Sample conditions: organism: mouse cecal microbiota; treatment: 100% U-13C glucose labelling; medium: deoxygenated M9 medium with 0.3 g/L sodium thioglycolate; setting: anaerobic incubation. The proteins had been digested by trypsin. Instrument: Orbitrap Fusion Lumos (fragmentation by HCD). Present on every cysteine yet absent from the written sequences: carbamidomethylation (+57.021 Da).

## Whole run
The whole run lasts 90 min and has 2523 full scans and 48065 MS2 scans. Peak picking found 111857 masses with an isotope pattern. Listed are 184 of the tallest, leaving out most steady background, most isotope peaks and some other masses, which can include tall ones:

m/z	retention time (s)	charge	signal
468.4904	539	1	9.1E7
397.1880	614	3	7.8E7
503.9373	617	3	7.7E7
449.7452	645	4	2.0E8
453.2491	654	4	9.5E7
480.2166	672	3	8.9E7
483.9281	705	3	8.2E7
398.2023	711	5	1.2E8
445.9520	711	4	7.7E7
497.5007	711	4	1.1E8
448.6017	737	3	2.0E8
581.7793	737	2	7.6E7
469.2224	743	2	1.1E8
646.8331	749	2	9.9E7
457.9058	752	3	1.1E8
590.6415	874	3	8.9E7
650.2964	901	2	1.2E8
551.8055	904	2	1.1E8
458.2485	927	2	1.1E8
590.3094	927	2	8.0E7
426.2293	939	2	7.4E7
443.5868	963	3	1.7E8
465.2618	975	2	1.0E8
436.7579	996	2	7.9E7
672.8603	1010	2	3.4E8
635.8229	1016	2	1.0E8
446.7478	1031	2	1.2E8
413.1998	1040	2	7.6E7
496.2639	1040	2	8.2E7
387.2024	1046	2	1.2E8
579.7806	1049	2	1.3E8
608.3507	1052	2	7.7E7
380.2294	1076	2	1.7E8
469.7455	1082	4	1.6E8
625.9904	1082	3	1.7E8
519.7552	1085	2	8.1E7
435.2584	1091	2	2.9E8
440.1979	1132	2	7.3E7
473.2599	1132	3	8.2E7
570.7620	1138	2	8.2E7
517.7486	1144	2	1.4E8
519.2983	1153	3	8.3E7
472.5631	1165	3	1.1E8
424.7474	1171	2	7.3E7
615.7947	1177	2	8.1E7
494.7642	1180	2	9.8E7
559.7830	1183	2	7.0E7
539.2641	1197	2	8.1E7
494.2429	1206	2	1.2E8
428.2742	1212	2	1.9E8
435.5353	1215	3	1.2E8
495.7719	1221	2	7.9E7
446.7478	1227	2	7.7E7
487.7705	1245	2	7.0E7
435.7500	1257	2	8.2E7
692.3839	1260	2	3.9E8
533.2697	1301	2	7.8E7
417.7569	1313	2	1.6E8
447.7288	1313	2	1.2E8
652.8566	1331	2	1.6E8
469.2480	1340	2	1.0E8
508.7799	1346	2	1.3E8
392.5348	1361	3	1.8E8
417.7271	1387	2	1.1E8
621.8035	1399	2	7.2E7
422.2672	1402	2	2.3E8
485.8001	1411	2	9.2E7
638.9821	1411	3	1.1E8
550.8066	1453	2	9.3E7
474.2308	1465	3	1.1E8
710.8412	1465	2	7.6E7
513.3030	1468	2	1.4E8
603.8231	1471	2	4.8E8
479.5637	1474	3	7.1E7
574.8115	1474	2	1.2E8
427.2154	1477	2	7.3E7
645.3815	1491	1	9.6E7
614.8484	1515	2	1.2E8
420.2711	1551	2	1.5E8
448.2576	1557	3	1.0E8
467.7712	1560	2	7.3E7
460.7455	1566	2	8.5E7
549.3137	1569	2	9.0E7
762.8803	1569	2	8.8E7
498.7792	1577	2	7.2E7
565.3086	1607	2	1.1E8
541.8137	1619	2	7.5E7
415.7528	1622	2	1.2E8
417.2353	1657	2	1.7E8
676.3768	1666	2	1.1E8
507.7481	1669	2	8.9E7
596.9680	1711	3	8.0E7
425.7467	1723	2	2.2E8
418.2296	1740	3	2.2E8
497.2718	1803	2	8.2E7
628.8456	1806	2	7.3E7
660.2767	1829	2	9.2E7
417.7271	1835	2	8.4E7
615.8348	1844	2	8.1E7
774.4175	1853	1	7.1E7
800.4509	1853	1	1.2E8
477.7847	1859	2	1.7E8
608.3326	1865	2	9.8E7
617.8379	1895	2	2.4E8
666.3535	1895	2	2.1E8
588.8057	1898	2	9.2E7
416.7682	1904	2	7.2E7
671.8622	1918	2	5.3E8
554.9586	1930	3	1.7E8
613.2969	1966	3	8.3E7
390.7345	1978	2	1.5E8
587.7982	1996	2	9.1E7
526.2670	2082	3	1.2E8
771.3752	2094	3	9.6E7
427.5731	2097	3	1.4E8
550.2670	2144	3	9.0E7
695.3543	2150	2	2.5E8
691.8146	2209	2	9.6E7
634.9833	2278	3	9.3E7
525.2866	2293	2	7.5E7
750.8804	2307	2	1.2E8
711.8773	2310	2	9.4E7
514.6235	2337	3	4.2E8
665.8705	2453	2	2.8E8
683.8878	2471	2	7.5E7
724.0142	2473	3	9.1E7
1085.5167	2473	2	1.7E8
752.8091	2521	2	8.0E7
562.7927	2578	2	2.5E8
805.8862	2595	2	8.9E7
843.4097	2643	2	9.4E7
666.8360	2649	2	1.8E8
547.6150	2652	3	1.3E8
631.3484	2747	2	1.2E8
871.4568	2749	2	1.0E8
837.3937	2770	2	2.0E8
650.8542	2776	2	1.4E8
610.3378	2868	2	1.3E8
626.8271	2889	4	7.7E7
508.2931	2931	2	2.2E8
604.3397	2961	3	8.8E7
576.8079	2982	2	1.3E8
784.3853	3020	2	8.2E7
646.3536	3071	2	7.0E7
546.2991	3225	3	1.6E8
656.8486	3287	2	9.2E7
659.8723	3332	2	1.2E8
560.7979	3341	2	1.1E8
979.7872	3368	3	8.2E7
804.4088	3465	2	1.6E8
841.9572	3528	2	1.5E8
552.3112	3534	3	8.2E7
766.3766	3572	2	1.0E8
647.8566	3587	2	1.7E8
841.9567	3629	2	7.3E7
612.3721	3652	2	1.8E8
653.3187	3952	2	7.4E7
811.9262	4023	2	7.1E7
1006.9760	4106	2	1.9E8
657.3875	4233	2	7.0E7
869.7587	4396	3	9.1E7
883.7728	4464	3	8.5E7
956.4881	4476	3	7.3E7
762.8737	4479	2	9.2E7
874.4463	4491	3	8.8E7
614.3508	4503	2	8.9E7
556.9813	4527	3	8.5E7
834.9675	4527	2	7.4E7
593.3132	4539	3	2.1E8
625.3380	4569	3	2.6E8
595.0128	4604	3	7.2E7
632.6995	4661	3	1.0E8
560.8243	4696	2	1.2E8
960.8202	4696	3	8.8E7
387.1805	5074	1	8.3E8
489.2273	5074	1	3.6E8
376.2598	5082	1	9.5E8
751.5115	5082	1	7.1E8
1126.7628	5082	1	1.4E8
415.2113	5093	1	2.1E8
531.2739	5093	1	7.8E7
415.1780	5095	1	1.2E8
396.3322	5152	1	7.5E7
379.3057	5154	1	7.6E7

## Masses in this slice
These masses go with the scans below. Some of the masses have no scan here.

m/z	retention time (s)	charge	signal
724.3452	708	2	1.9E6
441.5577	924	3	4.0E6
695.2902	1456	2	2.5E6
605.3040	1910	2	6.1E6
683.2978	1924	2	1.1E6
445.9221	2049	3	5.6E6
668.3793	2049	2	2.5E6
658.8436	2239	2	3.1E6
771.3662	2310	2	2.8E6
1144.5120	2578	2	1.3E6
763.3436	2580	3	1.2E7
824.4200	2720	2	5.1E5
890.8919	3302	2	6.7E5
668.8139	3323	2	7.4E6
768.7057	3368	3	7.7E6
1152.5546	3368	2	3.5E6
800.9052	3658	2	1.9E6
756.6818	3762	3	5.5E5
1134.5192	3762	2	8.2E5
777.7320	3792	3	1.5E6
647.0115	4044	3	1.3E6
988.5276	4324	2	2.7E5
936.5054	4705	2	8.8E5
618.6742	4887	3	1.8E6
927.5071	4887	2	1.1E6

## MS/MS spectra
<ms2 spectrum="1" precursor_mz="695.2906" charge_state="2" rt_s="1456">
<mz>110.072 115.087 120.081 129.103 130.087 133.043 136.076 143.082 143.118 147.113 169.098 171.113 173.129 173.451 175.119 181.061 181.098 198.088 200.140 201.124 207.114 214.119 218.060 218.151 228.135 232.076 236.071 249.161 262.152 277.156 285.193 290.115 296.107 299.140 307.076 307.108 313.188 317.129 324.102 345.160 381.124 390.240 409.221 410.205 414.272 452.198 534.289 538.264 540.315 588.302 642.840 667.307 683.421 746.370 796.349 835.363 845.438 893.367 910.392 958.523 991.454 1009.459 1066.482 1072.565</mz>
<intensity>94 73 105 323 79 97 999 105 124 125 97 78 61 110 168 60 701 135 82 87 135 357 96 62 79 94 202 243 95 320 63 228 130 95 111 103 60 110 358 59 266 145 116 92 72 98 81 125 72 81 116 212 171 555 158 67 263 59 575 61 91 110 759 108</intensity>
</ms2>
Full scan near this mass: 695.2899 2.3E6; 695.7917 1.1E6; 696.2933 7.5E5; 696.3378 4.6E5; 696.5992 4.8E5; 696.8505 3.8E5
Annotated peaks:
175.119 → y1
262.152 → y2
409.221 → y3
538.264 → y4
667.307 → y5
796.349 → y6
910.392 → y7
1009.459 → y8
1066.482 → y9
324.102 → b2
381.124 → b3
893.367 → y7-NH3
991.454 → y8-H2O
296.107 → a2
317.129 → int CGV
120.081 → F immonium
133.043 → C(cam) immonium
136.076 → Y immonium
Proposed sequence: YCGVNEEEFSR
Confidence: confident, 99%

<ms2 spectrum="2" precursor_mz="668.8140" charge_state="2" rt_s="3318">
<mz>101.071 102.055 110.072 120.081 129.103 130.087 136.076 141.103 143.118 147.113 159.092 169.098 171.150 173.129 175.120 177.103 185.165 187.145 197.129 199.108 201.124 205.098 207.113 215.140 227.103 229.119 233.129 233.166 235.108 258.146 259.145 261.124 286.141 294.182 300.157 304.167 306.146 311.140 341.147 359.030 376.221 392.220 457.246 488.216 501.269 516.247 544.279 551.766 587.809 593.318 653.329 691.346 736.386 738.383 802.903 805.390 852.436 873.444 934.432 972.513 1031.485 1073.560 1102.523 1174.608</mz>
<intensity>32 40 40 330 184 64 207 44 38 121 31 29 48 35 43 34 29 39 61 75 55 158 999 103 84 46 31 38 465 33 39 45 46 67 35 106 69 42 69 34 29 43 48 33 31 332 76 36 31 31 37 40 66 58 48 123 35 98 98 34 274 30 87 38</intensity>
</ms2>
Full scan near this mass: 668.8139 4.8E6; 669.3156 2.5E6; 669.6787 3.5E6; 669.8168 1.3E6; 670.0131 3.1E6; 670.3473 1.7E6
Annotated peaks:
147.113 → y1
294.182 → y2
457.246 → y3
544.279 → y4
691.346 → y5
805.390 → y6
934.432 → y7
1031.485 → y8
516.247 → y8++
1102.523 → y9
551.766 → y9++
235.108 → b2
306.146 → b3
129.103 → y1-H2O
130.087 → y1-NH3
207.113 → a2
141.103 → int AP-CO
169.098 → int AP
199.108 → int PE-CO
227.103 → int PE
311.140 → int YF
341.147 → int PEN
488.216 → int PENF
102.055 → E immonium
120.081 → F immonium
136.076 → Y immonium
Proposed sequence: SFAPENFSYFK
Confidence: confident, 99%
Probably mixed in: FGVVEGLMTTVHSTTATQK (3+, m/z 669.68): b2 205.098, b3 304.167, y3 376.221, y7 736.386, y8 873.444, y9 972.513, y10 1073.560, y11 1174.608

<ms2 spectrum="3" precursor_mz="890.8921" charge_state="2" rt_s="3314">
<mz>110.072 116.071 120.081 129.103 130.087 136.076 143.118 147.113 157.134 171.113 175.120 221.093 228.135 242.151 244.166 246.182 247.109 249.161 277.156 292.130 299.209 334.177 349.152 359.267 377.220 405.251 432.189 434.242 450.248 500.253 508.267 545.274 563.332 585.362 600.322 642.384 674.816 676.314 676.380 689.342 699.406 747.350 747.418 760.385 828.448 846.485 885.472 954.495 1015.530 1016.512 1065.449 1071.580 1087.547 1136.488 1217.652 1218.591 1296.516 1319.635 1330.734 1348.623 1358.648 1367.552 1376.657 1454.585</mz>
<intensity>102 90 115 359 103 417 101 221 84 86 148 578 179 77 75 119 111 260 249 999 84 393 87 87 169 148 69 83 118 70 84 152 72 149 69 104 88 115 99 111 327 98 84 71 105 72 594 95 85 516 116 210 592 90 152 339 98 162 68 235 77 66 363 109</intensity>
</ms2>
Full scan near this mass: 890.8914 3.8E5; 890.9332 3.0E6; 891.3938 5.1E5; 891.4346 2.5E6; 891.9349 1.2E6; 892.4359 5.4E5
Annotated peaks:
175.120 → y1
689.342 → y5
1065.449 → y8
1136.488 → y9
1367.552 → y11
1454.585 → y12
171.113 → b2
228.135 → b3
143.118 → a2
120.081 → F immonium
136.076 → Y immonium
Proposed sequence: GLGVSACATCDGFFYR
Confidence: probable, 90%
Probably mixed in: YGALGTMAMGEGGPELVK (2+, m/z 890.93): y1 147.113, b2 221.093, y2 246.182, b3 292.130, y3 359.267, y5 585.362, y6 642.384, y7 699.406, y8 828.448, y9 885.472, y10 1016.512, y11 1087.547, y12 1218.591, y13 1319.635, y14 1376.657

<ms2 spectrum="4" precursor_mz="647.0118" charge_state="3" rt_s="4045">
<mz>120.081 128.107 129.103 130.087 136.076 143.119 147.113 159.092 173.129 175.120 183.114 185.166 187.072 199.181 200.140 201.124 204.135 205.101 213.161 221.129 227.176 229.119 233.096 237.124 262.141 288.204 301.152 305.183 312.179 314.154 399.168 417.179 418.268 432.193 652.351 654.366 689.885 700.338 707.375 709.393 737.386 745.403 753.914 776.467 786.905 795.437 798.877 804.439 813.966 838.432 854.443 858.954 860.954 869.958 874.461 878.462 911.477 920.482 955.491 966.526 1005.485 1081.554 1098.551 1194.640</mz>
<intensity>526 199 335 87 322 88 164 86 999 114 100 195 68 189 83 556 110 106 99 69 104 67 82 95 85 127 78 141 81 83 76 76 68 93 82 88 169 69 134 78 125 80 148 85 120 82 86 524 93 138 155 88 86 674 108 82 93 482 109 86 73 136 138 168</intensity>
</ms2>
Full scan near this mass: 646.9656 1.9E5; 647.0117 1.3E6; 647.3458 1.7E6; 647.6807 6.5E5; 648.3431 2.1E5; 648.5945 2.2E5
Annotated peaks:
147.113 → y1
204.135 → y2
305.183 → y3
418.268 → y4
737.386 → y7
838.432 → y8
966.526 → y9
1081.554 → y10
1194.640 → y11
654.366 → y12++
689.885 → y13++
753.914 → y14++
804.439 → y15++
869.958 → y16++
920.482 → y17++
201.124 → b2
129.103 → y1-H2O
130.087 → y1-NH3
795.437 → y15-H2O++
860.954 → y16-H2O++
911.477 → y17-H2O++
183.114 → b2-H2O
314.154 → b3-H2O
955.491 → b9-H2O
173.129 → a2
199.181 → int IL-CO
205.101 → int TM-CO
227.176 → int IL
229.119 → int LD
233.096 → int TM
301.152 → int TQA
432.193 → int MTQA
120.081 → F immonium
Proposed sequence: VTMTQAILDKTGFDITGK
Confidence: confident, 99%

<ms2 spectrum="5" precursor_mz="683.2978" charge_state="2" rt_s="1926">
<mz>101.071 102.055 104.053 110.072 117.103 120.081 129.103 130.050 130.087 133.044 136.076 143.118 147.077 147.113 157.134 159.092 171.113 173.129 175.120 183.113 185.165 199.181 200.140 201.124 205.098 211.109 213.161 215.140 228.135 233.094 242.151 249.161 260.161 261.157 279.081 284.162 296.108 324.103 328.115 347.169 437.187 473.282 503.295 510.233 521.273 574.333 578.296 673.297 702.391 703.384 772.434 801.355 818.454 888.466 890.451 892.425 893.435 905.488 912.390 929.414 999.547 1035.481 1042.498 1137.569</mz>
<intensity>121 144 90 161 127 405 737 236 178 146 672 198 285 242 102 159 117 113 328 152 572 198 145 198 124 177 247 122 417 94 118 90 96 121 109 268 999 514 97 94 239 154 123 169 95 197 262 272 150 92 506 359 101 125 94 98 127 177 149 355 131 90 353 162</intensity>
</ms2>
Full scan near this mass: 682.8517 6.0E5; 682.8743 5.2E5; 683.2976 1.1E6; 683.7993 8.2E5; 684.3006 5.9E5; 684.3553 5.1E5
Annotated peaks:
347.169 → y3
510.233 → y4
673.297 → y5
801.355 → y6
929.414 → y7
1042.498 → y8
324.103 → b2
437.187 → b3
912.390 → y7-NH3
133.044 → a1
296.108 → a2
101.071 → Q immonium
136.076 → Y immonium
Proposed sequence: CYLQQYYRGD
Confidence: confident, 99%

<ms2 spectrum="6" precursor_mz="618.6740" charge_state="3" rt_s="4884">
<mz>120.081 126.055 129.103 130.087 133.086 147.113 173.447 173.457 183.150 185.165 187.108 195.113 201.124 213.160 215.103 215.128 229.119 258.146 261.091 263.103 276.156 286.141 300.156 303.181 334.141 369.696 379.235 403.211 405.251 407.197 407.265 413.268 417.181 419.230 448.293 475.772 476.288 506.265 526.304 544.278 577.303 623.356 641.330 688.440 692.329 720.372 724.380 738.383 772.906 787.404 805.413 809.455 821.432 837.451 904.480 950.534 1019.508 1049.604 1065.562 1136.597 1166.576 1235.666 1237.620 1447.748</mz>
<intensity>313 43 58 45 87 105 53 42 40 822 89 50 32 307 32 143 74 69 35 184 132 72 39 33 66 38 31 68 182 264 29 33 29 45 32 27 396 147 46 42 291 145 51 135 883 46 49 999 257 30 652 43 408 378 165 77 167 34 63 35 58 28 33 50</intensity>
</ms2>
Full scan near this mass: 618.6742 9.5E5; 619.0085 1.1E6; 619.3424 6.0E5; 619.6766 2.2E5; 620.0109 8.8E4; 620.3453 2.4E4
Annotated peaks:
147.113 → y1
276.156 → y2
407.197 → y3
506.265 → y4
577.303 → y5
692.329 → y6
805.413 → y7
403.211 → y7++
904.480 → y8
1019.508 → y9
1166.576 → y10
1237.620 → y11
1447.748 → y13
724.380 → y13++
772.906 → y14++
821.432 → y15++
213.160 → b2
407.265 → b4
688.440 → b7
950.534 → b9
1049.604 → b10
129.103 → y1-H2O
130.087 → y1-NH3
258.146 → y2-H2O
787.404 → y7-H2O
185.165 → a2
187.108 → int DV-CO
195.113 → int PP
201.124 → int LD-CO
215.103 → int DV
229.119 → int LD
261.091 → int ME
263.103 → int FD
286.141 → int DAV
300.156 → int LDA
334.141 → int AFD
379.235 → int PPLA
405.251 → int PPPL
417.181 → int DAVM
476.288 → int PPPLA
526.304 → int PPLAF
544.278 → int PLAFD
623.356 → int PPPLAF
641.330 → int PPLAFD
120.081 → F immonium
Proposed sequence: LVPPPLAFDVLDAVMEK
Confidence: confident, 99%

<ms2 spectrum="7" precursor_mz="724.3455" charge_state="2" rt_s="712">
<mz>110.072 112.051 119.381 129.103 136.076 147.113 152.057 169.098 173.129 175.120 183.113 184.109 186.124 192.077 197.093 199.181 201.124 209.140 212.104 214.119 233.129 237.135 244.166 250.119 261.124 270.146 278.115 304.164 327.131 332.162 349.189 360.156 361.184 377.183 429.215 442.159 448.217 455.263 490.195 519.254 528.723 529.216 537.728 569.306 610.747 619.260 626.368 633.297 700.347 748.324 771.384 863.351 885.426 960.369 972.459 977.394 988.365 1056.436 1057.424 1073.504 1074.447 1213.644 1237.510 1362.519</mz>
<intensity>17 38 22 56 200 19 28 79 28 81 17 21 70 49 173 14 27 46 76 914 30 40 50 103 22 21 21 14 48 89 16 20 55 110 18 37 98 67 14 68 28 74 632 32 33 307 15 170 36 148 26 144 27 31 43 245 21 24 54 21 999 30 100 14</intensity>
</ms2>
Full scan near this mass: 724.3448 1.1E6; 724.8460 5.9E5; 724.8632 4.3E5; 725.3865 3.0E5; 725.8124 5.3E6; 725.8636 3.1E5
Annotated peaks:
147.113 → y1
244.166 → y2
455.263 → y4
569.306 → y5
700.347 → y6
771.384 → y7
885.426 → y8
972.459 → y9
1073.504 → y10
201.124 → b2
129.103 → y1-H2O
183.113 → b2-H2O
270.146 → b3-H2O
173.129 → a2
Proposed sequence: LSSSTSNAMNPNPK
Confidence: probable, 90%

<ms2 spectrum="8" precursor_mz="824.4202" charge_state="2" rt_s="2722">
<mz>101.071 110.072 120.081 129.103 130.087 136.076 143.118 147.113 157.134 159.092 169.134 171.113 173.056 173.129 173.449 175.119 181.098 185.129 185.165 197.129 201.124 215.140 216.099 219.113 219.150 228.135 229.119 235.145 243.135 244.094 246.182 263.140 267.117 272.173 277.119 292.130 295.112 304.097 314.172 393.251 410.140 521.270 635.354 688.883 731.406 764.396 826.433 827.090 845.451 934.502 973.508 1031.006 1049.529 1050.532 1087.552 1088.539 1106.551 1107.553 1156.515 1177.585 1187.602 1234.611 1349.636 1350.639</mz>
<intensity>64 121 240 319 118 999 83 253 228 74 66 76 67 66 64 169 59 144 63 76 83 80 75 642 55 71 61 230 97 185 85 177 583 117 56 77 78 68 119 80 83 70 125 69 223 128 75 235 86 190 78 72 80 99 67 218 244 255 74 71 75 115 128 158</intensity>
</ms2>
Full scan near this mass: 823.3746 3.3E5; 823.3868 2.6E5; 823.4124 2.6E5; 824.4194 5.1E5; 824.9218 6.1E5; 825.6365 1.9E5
Annotated peaks:
175.119 → y1
521.270 → y5
731.406 → y7
845.451 → y8
973.508 → y9
1088.539 → y10
1187.602 → y11
185.129 → b2
314.172 → b3
157.134 → a2
101.071 → Q immonium
120.081 → F immonium
Proposed sequence: AIEFVDQNPIGTSTR
Confidence: confident, 99%

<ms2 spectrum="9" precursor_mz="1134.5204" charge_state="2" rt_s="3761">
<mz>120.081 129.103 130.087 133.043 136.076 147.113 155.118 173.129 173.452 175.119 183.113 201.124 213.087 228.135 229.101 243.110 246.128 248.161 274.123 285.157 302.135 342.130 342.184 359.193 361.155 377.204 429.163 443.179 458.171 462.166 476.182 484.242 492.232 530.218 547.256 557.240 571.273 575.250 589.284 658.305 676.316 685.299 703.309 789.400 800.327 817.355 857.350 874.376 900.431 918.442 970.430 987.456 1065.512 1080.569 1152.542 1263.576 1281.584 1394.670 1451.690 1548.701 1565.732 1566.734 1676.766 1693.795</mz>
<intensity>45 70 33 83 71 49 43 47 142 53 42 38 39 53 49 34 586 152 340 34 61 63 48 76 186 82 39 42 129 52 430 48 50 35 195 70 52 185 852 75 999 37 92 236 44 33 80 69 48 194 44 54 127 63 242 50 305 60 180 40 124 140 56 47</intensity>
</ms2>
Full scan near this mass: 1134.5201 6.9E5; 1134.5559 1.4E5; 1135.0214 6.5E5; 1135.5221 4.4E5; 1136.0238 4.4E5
Annotated peaks:
147.113 → y1
248.161 → y2
377.204 → y3
492.232 → y4
589.284 → y5
676.316 → y6
789.400 → y7
918.442 → y8
1065.512 → y9
1152.542 → y10
1281.584 → y11
1394.670 → y12
1451.690 → y13
1565.732 → y14
1693.795 → y15
274.123 → b2
361.155 → b3
476.182 → b4
575.250 → b5
703.309 → b6
817.355 → b7
874.376 → b8
987.456 → b9
129.103 → y1-H2O
130.087 → y1-NH3
359.193 → y3-H2O
571.273 → y5-H2O
658.305 → y6-H2O
900.431 → y8-H2O
1263.576 → y11-H2O
1548.701 → y14-NH3
1676.766 → y15-NH3
458.171 → b4-H2O
557.240 → b5-H2O
685.299 → b6-H2O
800.327 → b7-NH3
857.350 → b8-NH3
970.430 → b9-NH3
133.043 → a1
246.128 → a2
547.256 → a5
173.129 → int LS-CO
183.113 → int LS-H2O
201.124 → int LS
213.087 → int PD
228.135 → int VQ
243.110 → int QN
285.157 → int NGI
302.135 → int SDV
342.130 → int PDE
429.163 → int SPDE
443.179 → int PDET
120.081 → F immonium
1566.734 → y14 13C
Proposed sequence: CLSDVQNGIESFEISPDETK
Confidence: confident, 99%

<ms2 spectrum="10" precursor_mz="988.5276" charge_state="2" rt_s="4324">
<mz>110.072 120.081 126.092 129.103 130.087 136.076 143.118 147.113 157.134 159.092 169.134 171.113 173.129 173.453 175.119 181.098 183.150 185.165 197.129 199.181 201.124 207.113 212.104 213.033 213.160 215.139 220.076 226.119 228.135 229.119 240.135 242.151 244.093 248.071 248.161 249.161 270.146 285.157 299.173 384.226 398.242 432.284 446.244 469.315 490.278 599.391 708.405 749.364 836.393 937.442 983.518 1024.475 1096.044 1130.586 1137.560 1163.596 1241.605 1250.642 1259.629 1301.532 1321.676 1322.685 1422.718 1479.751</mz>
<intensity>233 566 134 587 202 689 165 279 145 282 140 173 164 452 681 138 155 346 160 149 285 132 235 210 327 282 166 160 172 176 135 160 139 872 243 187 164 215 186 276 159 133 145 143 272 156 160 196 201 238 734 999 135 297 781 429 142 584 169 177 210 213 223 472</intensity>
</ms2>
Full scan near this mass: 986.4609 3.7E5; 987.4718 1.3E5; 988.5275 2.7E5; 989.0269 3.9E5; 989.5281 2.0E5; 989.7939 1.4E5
Annotated peaks: no ion series assigned
Proposed sequence: no reliable match

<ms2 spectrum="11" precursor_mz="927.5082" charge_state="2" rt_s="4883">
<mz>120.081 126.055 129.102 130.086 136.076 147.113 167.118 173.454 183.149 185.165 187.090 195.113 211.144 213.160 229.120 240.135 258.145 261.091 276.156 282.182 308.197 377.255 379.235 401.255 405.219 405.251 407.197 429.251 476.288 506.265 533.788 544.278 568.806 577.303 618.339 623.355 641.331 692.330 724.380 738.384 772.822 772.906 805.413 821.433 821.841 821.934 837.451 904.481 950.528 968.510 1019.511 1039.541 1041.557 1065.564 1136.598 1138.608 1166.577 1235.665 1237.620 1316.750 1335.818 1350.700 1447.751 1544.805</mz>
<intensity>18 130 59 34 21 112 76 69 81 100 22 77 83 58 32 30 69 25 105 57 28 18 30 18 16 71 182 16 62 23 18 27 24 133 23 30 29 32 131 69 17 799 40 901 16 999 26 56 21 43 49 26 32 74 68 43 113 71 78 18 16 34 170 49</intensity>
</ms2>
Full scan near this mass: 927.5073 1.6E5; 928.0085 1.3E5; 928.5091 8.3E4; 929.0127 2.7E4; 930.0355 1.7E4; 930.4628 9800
Same neutral mass as scan 6, at another charge and at about the same time. Shared peaks include scan 6's y8, y9, y10, y11, y13, y13++, y14++ and y15++.
Annotated peaks:
147.113 → y1
276.156 → y2
407.197 → y3
506.265 → y4
577.303 → y5
692.330 → y6
805.413 → y7
904.481 → y8
1019.511 → y9
1166.577 → y10
1237.620 → y11
1350.700 → y12
1447.751 → y13
724.380 → y13++
1544.805 → y14
772.906 → y14++
821.433 → y15++
213.160 → b2
950.528 → b9
129.102 → y1-H2O
130.086 → y1-NH3
258.145 → y2-H2O
185.165 → a2
167.118 → int PP-CO
183.149 → int PL-CO
195.113 → int PP
211.144 → int PL
229.120 → int LD
261.091 → int ME
282.182 → int PLA
308.197 → int PPL
379.235 → int PPLA
405.251 → int PPPL
429.251 → int PLAF
476.288 → int PPPLA
544.278 → int PLAFD
623.355 → int PPPLAF
641.331 → int PPLAFD
120.081 → F immonium
821.934 → y15++ 13C
Proposed sequence: LVPPPLAFDVLDAVMEK
Confidence: confident, 99%

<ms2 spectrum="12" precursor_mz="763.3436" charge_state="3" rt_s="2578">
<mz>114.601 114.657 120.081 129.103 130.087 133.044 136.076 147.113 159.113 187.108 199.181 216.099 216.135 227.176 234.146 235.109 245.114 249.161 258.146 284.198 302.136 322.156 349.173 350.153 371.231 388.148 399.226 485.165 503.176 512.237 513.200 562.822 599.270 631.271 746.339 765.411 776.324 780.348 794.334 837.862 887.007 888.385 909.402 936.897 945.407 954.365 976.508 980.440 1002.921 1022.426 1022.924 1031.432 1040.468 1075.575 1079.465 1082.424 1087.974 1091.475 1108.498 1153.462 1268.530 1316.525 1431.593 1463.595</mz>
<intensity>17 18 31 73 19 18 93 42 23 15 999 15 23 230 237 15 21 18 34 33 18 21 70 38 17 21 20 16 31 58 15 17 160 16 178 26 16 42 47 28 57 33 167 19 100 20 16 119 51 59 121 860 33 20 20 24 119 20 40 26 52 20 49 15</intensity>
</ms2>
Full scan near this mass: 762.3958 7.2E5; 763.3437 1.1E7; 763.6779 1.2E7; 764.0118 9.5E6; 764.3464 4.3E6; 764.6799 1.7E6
Annotated peaks:
147.113 → y1
234.146 → y2
349.173 → y3
512.237 → y4
599.270 → y5
746.339 → y6
909.402 → y7
980.440 → y8
1108.498 → y9
1268.530 → y10
1431.593 → y11
780.348 → y12++
837.862 → y13++
888.385 → y14++
945.407 → y15++
1002.921 → y16++
1031.432 → y17++
1087.974 → y18++
227.176 → b2
284.198 → b3
399.226 → b4
129.103 → y1-H2O
130.087 → y1-NH3
216.135 → y2-H2O
1091.475 → y9-NH3
936.897 → y15-NH3++
1022.426 → y17-H2O++
1022.924 → y17-NH3++
1079.465 → y18-NH3++
199.181 → a2
371.231 → a4
216.099 → int NT
235.109 → int AY
388.148 → int GDNT
513.200 → int FSYD
120.081 → F immonium
133.044 → C(cam) immonium
136.076 → Y immonium
Proposed sequence: IIGDNTDKYCQAYFSYDSK
Confidence: confident, 99%

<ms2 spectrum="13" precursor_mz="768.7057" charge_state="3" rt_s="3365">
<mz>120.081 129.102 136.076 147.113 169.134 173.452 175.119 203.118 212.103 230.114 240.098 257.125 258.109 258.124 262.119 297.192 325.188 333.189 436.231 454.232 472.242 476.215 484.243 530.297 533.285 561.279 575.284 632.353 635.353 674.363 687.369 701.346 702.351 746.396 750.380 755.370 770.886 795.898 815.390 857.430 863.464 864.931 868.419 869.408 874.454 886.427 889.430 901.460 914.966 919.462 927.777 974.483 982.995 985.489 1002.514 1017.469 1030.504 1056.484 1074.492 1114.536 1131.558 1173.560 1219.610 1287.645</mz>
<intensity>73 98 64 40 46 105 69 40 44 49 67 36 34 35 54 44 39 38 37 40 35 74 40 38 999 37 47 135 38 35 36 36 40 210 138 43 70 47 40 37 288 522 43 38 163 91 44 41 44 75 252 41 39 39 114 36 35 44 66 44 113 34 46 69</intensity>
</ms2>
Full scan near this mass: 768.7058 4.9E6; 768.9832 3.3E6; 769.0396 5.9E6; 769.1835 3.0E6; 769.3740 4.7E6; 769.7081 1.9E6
Annotated peaks:
175.119 → y1
436.231 → y3
533.285 → y4
632.353 → y5
746.396 → y6
874.454 → y7
1002.514 → y8
1131.558 → y9
1287.645 → y11
230.114 → b3
472.242 → b5
701.346 → b8
815.390 → b9
886.427 → b10
1017.469 → b11
1074.492 → b12
1173.560 → b13
857.430 → y7-NH3
985.489 → y8-NH3
1114.536 → y9-NH3
212.103 → b3-H2O
325.188 → b4-H2O
454.232 → b5-H2O
868.419 → b10-H2O
869.408 → b10-NH3
1056.484 → b12-H2O
240.098 → int EQ-H2O
257.125 → int QQ
258.109 → int EQ
262.119 → int NF
120.081 → F immonium
Proposed sequence: AGTIESAANAMGVEQQNVPNFR
Confidence: confident, 99%

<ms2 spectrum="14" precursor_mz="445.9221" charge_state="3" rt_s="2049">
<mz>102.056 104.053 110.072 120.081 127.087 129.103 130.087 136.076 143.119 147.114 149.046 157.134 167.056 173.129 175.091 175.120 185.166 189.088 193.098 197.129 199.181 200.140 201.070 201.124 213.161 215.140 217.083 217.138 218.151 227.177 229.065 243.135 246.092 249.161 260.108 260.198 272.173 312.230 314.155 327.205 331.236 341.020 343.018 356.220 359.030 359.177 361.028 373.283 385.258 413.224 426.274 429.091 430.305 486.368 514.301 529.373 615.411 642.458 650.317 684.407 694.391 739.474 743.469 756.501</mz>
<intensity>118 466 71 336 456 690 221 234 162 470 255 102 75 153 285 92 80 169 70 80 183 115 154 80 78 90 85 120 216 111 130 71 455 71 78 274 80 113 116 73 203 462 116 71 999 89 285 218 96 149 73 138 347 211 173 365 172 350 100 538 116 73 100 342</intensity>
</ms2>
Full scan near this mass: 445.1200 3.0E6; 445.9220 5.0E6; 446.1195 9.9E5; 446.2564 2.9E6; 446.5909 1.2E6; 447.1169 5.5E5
Annotated peaks:
147.114 → y1
260.198 → y2
373.283 → y3
486.368 → y4
615.411 → y5
743.469 → y7
217.083 → b2
650.317 → b6
129.103 → y1-H2O
130.087 → y1-NH3
189.088 → a2
102.056 → E immonium
120.081 → F immonium
Proposed sequence: SEKFTGAEILIK
Confidence: confident, 99%

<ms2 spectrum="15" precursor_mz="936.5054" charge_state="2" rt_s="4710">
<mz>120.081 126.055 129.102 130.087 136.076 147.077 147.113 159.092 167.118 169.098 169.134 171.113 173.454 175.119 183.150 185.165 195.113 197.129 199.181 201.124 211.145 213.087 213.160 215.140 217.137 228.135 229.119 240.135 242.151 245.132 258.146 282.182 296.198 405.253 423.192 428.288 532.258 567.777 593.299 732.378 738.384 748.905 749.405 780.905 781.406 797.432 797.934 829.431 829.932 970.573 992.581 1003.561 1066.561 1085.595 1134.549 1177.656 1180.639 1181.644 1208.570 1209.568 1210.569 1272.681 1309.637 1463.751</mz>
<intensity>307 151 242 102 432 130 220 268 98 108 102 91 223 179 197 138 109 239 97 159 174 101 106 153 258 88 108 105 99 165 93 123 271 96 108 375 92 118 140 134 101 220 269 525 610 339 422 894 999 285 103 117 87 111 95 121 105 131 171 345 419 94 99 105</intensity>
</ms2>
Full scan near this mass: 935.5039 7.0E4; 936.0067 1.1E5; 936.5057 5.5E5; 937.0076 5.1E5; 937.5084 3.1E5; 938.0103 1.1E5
Annotated peaks:
147.113 → y1
423.192 → y3
593.299 → y5
1463.751 → y13
732.378 → y13++
780.905 → y14++
829.431 → y15++
213.160 → b2
129.102 → y1-H2O
130.087 → y1-NH3
258.146 → y2-H2O
748.905 → y14-CH4SO++
797.432 → y15-CH4SO++
185.165 → a2
282.182 → int PLA
405.253 → int PPPL
120.081 → F immonium
749.405 → y14-CH4SO++ 13C
781.406 → y14++ 13C
797.934 → y15-CH4SO++ 13C
829.932 → y15++ 13C
Proposed sequence: LVPPPLAFDVLDAVM[Oxidation]EK at M+2
Confidence: likely, 75%

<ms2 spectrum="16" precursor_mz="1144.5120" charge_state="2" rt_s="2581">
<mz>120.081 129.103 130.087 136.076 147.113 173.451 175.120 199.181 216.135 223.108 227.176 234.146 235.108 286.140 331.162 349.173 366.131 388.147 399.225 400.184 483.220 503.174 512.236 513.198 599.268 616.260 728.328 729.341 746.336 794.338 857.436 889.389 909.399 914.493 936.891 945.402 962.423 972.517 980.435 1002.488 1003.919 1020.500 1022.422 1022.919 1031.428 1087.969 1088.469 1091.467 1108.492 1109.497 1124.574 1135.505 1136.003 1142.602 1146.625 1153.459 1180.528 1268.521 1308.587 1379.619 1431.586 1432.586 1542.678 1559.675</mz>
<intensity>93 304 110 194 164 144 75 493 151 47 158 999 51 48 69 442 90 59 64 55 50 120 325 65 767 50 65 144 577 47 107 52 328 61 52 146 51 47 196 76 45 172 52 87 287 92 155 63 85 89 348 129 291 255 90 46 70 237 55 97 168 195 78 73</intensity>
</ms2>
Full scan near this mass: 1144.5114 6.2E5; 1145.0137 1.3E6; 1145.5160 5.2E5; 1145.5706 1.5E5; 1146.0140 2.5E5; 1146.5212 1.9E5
The same neutral mass as scan 12, in a different charge state and at about the same time. Shared peaks include that scan's y7, y8, y9, y10, y11, y15++, y17++ and y18++.
Annotated peaks:
147.113 → y1
234.146 → y2
349.173 → y3
512.236 → y4
599.268 → y5
746.336 → y6
909.399 → y7
980.435 → y8
1108.492 → y9
1268.521 → y10
1431.586 → y11
1559.675 → y12
945.402 → y15++
1031.428 → y17++
1087.969 → y18++
227.176 → b2
399.225 → b4
729.341 → b7
857.436 → b8
1020.500 → b9
1180.528 → b10
1308.587 → b11
1379.619 → b12
1542.678 → b13
129.103 → y1-H2O
130.087 → y1-NH3
216.135 → y2-H2O
331.162 → y3-H2O
728.328 → y6-H2O
962.423 → y8-H2O
1091.467 → y9-NH3
936.891 → y15-NH3++
1022.422 → y17-H2O++
1022.919 → y17-NH3++
1002.488 → b9-H2O
199.181 → a2
1135.505 → p-H2O++
1136.003 → p-NH3++
235.108 → int AY
286.140 → int IGD
366.131 → int SYD
388.147 → int GDNT
400.184 → int IGDN
513.198 → int FSYD
120.081 → F immonium
136.076 → Y immonium
1088.469 → y18++ 13C
1109.497 → y9 13C
1432.586 → y11 13C
Proposed sequence: IIGDNTDKYCQAYFSYDSK
Confidence: confident, 99%

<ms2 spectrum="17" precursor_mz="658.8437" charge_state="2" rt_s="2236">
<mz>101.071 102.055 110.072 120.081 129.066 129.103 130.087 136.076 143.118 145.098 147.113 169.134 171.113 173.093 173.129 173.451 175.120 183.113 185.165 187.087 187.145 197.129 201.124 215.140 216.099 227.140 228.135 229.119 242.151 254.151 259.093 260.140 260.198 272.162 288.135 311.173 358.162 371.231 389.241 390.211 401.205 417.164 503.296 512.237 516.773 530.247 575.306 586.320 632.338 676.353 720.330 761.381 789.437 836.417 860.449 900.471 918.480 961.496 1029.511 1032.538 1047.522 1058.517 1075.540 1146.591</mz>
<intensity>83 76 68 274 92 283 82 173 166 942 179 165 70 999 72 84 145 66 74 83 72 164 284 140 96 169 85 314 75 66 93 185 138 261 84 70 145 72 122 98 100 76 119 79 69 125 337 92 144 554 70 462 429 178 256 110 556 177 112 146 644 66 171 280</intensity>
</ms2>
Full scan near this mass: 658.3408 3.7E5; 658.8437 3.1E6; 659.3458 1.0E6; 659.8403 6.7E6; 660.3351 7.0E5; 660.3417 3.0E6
Annotated peaks:
175.120 → y1
390.211 → y3
503.296 → y4
632.338 → y5
761.381 → y6
860.449 → y7
961.496 → y8
1075.540 → y9
129.066 → b2
242.151 → b3
1058.517 → y9-NH3
101.071 → a2
102.055 → E immonium
Proposed sequence: AGINTVEELTNR
Confidence: confident, 99%

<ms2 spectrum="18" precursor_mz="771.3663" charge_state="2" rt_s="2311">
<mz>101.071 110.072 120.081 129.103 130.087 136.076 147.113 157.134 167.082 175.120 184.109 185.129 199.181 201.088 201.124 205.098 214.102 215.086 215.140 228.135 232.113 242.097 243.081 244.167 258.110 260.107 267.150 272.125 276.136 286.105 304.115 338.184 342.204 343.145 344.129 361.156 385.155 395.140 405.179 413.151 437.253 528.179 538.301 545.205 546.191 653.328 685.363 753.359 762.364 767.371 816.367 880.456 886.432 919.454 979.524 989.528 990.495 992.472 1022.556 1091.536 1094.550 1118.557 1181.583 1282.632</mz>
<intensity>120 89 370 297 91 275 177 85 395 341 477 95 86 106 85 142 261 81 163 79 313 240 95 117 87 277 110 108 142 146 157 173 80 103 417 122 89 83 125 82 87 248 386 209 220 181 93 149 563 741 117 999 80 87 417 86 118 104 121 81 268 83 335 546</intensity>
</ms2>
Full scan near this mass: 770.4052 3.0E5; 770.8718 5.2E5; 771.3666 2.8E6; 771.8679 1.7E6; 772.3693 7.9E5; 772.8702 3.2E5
Annotated peaks:
175.120 → y1
338.184 → y2
437.253 → y3
538.301 → y4
653.328 → y5
767.371 → y6
880.456 → y7
979.524 → y8
1094.550 → y9
1181.583 → y10
1282.632 → y11
260.107 → b2
361.156 → b3
242.097 → b2-H2O
243.081 → b2-NH3
343.145 → b3-H2O
344.129 → b3-NH3
545.205 → b5-H2O
546.191 → b5-NH3
101.071 → a1
232.113 → a2
762.364 → p-H2O++
201.124 → int TV
228.135 → int IN
286.105 → int TSD-H2O
304.115 → int TSD
136.076 → Y immonium
Proposed sequence: QMTSDVINDTVYR
Confidence: confident, 99%

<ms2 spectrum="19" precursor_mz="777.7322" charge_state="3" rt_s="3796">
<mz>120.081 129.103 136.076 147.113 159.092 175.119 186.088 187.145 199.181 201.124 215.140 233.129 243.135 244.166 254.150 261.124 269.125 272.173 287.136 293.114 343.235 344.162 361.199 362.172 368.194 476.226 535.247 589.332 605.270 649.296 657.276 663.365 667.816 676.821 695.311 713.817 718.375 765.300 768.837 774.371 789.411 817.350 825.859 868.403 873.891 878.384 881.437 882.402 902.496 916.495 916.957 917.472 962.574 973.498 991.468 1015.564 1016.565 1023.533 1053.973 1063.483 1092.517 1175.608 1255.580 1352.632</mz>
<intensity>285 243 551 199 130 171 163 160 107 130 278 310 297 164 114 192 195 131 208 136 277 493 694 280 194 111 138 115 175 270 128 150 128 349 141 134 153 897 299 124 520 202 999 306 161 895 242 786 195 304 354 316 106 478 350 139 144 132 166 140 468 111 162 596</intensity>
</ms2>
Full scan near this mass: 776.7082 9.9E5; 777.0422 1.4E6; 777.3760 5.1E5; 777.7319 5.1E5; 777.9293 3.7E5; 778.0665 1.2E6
Annotated peaks:
147.113 → y1
1175.608 → y10
774.371 → y14++
881.437 → y16++
916.957 → y17++
973.498 → y18++
186.088 → b2
287.136 → b3
129.103 → y1-H2O
269.125 → b3-H2O
368.194 → b4-H2O
159.092 → W immonium
Proposed sequence: ANTVLATIDAADGTQAEKDWIK
Confidence: probable, 90%
Probably mixed in: FNDFRVECMNLIAESGGQIK (3+, m/z 776.71): y6 589.332, y7 718.375, y8 789.411, y9 902.496

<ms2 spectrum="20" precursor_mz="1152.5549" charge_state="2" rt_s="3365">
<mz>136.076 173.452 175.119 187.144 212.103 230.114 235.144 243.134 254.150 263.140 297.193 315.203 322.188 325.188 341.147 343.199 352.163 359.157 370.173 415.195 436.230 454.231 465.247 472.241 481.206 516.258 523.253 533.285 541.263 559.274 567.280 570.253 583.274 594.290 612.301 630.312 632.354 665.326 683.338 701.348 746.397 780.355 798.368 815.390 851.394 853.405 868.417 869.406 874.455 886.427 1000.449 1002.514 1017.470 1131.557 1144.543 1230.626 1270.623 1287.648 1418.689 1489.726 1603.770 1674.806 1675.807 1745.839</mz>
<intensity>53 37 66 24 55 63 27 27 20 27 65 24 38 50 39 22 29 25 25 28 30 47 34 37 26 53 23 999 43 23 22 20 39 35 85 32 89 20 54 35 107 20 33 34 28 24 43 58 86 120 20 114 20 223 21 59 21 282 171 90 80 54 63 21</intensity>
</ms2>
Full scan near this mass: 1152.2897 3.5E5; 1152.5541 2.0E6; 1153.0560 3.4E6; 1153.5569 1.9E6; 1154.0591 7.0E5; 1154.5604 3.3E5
Same neutral mass as scan 13, at another charge and at about the same time. Shared peaks include scan 13's y3, y4, y5, y6, y7, y8, y9 and y11.
Annotated peaks:
175.119 → y1
322.188 → y2
436.230 → y3
533.285 → y4
632.354 → y5
746.397 → y6
874.455 → y7
1002.514 → y8
1131.557 → y9
1230.626 → y10
1287.648 → y11
1418.689 → y12
1489.726 → y13
1603.770 → y14
1674.806 → y15
1745.839 → y16
230.114 → b3
343.199 → b4
472.241 → b5
559.274 → b6
630.312 → b7
701.348 → b8
815.390 → b9
886.427 → b10
1017.470 → b11
516.258 → y4-NH3
1270.623 → y11-NH3
212.103 → b3-H2O
325.188 → b4-H2O
454.231 → b5-H2O
541.263 → b6-H2O
612.301 → b7-H2O
683.338 → b8-H2O
798.368 → b9-NH3
868.417 → b10-H2O
869.406 → b10-NH3
1000.449 → b11-NH3
315.203 → a4
243.134 → int IE
359.157 → int ESAA
1675.807 → y15 13C
Proposed sequence: AGTIESAANAMGVEQQNVPNFR
Confidence: confident, 99%

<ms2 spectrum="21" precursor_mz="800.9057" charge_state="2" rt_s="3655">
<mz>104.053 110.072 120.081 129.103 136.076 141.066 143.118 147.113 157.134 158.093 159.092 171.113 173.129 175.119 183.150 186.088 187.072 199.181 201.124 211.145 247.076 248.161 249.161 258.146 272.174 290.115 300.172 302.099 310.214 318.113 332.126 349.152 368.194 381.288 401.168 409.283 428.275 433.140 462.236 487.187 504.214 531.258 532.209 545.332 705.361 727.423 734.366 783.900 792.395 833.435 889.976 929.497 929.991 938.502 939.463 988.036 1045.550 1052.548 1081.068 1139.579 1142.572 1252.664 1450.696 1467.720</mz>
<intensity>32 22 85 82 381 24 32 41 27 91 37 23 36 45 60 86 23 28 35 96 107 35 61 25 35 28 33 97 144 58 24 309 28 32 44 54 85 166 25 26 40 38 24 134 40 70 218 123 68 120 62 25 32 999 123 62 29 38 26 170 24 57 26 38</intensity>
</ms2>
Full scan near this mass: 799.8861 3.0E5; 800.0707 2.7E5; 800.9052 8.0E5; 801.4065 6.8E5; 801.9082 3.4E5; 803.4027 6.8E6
Annotated peaks:
147.113 → y1
248.161 → y2
545.332 → y5
705.361 → y6
792.395 → y7
939.463 → y8
1052.548 → y9
1139.579 → y10
1252.664 → y11
186.088 → b2
349.152 → b3
462.236 → b4
129.103 → y1-H2O
332.126 → b3-NH3
531.258 → b5-H2O
158.093 → a2
120.081 → F immonium
136.076 → Y immonium
Proposed sequence: NAYISIFSCPSITK
Confidence: confident, 99%

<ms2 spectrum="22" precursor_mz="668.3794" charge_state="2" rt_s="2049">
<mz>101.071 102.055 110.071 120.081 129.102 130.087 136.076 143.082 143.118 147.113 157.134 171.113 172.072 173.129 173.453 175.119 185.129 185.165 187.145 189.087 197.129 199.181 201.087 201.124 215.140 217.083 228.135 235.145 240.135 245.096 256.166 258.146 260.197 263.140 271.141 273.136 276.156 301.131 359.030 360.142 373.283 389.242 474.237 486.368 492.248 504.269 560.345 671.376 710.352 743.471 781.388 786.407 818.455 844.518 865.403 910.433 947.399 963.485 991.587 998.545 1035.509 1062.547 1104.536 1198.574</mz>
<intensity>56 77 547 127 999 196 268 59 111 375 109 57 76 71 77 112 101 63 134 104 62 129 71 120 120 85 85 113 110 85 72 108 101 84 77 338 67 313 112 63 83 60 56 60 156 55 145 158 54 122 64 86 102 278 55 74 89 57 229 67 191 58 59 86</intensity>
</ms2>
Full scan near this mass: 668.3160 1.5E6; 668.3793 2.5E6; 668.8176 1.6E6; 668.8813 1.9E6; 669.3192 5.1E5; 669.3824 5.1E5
The same neutral mass as scan 14, at another charge and at about the same time. Recurring here: that scan's b2, y1, y2, y3, y4 and y7.
Annotated peaks:
147.113 → y1
260.197 → y2
373.283 → y3
486.368 → y4
743.471 → y7
844.518 → y8
991.587 → y9
560.345 → y10++
217.083 → b2
492.248 → b4
963.485 → b9
129.102 → y1-H2O
130.087 → y1-NH3
474.237 → b4-H2O
189.087 → a2
102.055 → E immonium
120.081 → F immonium
Proposed sequence: SEKFTGAEILIK
Confidence: confident, 99%

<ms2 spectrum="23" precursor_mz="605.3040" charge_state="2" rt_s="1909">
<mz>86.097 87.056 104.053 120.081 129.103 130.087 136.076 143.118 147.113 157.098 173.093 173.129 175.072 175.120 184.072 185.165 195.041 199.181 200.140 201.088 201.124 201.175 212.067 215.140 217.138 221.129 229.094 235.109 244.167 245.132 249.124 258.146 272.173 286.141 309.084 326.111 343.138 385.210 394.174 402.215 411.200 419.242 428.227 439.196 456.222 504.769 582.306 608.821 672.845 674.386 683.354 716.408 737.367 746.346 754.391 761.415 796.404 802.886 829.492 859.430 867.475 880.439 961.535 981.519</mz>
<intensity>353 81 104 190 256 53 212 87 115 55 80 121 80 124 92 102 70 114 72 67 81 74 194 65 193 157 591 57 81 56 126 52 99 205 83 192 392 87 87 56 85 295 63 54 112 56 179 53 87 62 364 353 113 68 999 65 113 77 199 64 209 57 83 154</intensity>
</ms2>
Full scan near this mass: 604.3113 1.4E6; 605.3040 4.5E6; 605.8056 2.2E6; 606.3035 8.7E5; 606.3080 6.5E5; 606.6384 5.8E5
Annotated peaks:
175.120 → y1
419.242 → y3
582.306 → y4
683.354 → y5
754.391 → y6
867.475 → y7
981.519 → y8
229.094 → b2
343.138 → b3
456.222 → b4
402.215 → y3-NH3
737.367 → y6-NH3
212.067 → b2-NH3
326.111 → b3-NH3
439.196 → b4-NH3
87.056 → a1
428.227 → a4
173.093 → int AT
86.097 → L/I immonium
120.081 → F immonium
136.076 → Y immonium
Proposed sequence: NNNIATYPFR
Confidence: confident, 99%

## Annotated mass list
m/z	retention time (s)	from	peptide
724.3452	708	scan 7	LSSSTSNAMNPNPK
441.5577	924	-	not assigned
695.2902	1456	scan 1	YCGVNEEEFSR
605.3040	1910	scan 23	NNNIATYPFR
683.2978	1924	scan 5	CYLQQYYRGD
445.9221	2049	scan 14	SEKFTGAEILIK
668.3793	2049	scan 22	SEKFTGAEILIK
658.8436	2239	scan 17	AGINTVEELTNR
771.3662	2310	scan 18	QMTSDVINDTVYR
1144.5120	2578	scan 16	IIGDNTDKYCQAYFSYDSK
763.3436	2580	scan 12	IIGDNTDKYCQAYFSYDSK
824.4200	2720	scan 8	AIEFVDQNPIGTSTR
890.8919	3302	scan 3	GLGVSACATCDGFFYR
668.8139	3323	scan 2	SFAPENFSYFK
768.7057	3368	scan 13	AGTIESAANAMGVEQQNVPNFR
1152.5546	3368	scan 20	AGTIESAANAMGVEQQNVPNFR
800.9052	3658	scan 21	NAYISIFSCPSITK
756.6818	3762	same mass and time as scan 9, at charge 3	CLSDVQNGIESFEISPDETK
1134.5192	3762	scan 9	CLSDVQNGIESFEISPDETK
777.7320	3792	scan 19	ANTVLATIDAADGTQAEKDWIK
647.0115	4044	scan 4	VTMTQAILDKTGFDITGK
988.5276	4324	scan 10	not assigned
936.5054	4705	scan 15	LVPPPLAFDVLDAVM[Oxidation]EK at M+2 (uncertain)
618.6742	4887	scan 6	LVPPPLAFDVLDAVMEK
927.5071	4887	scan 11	LVPPPLAFDVLDAVMEK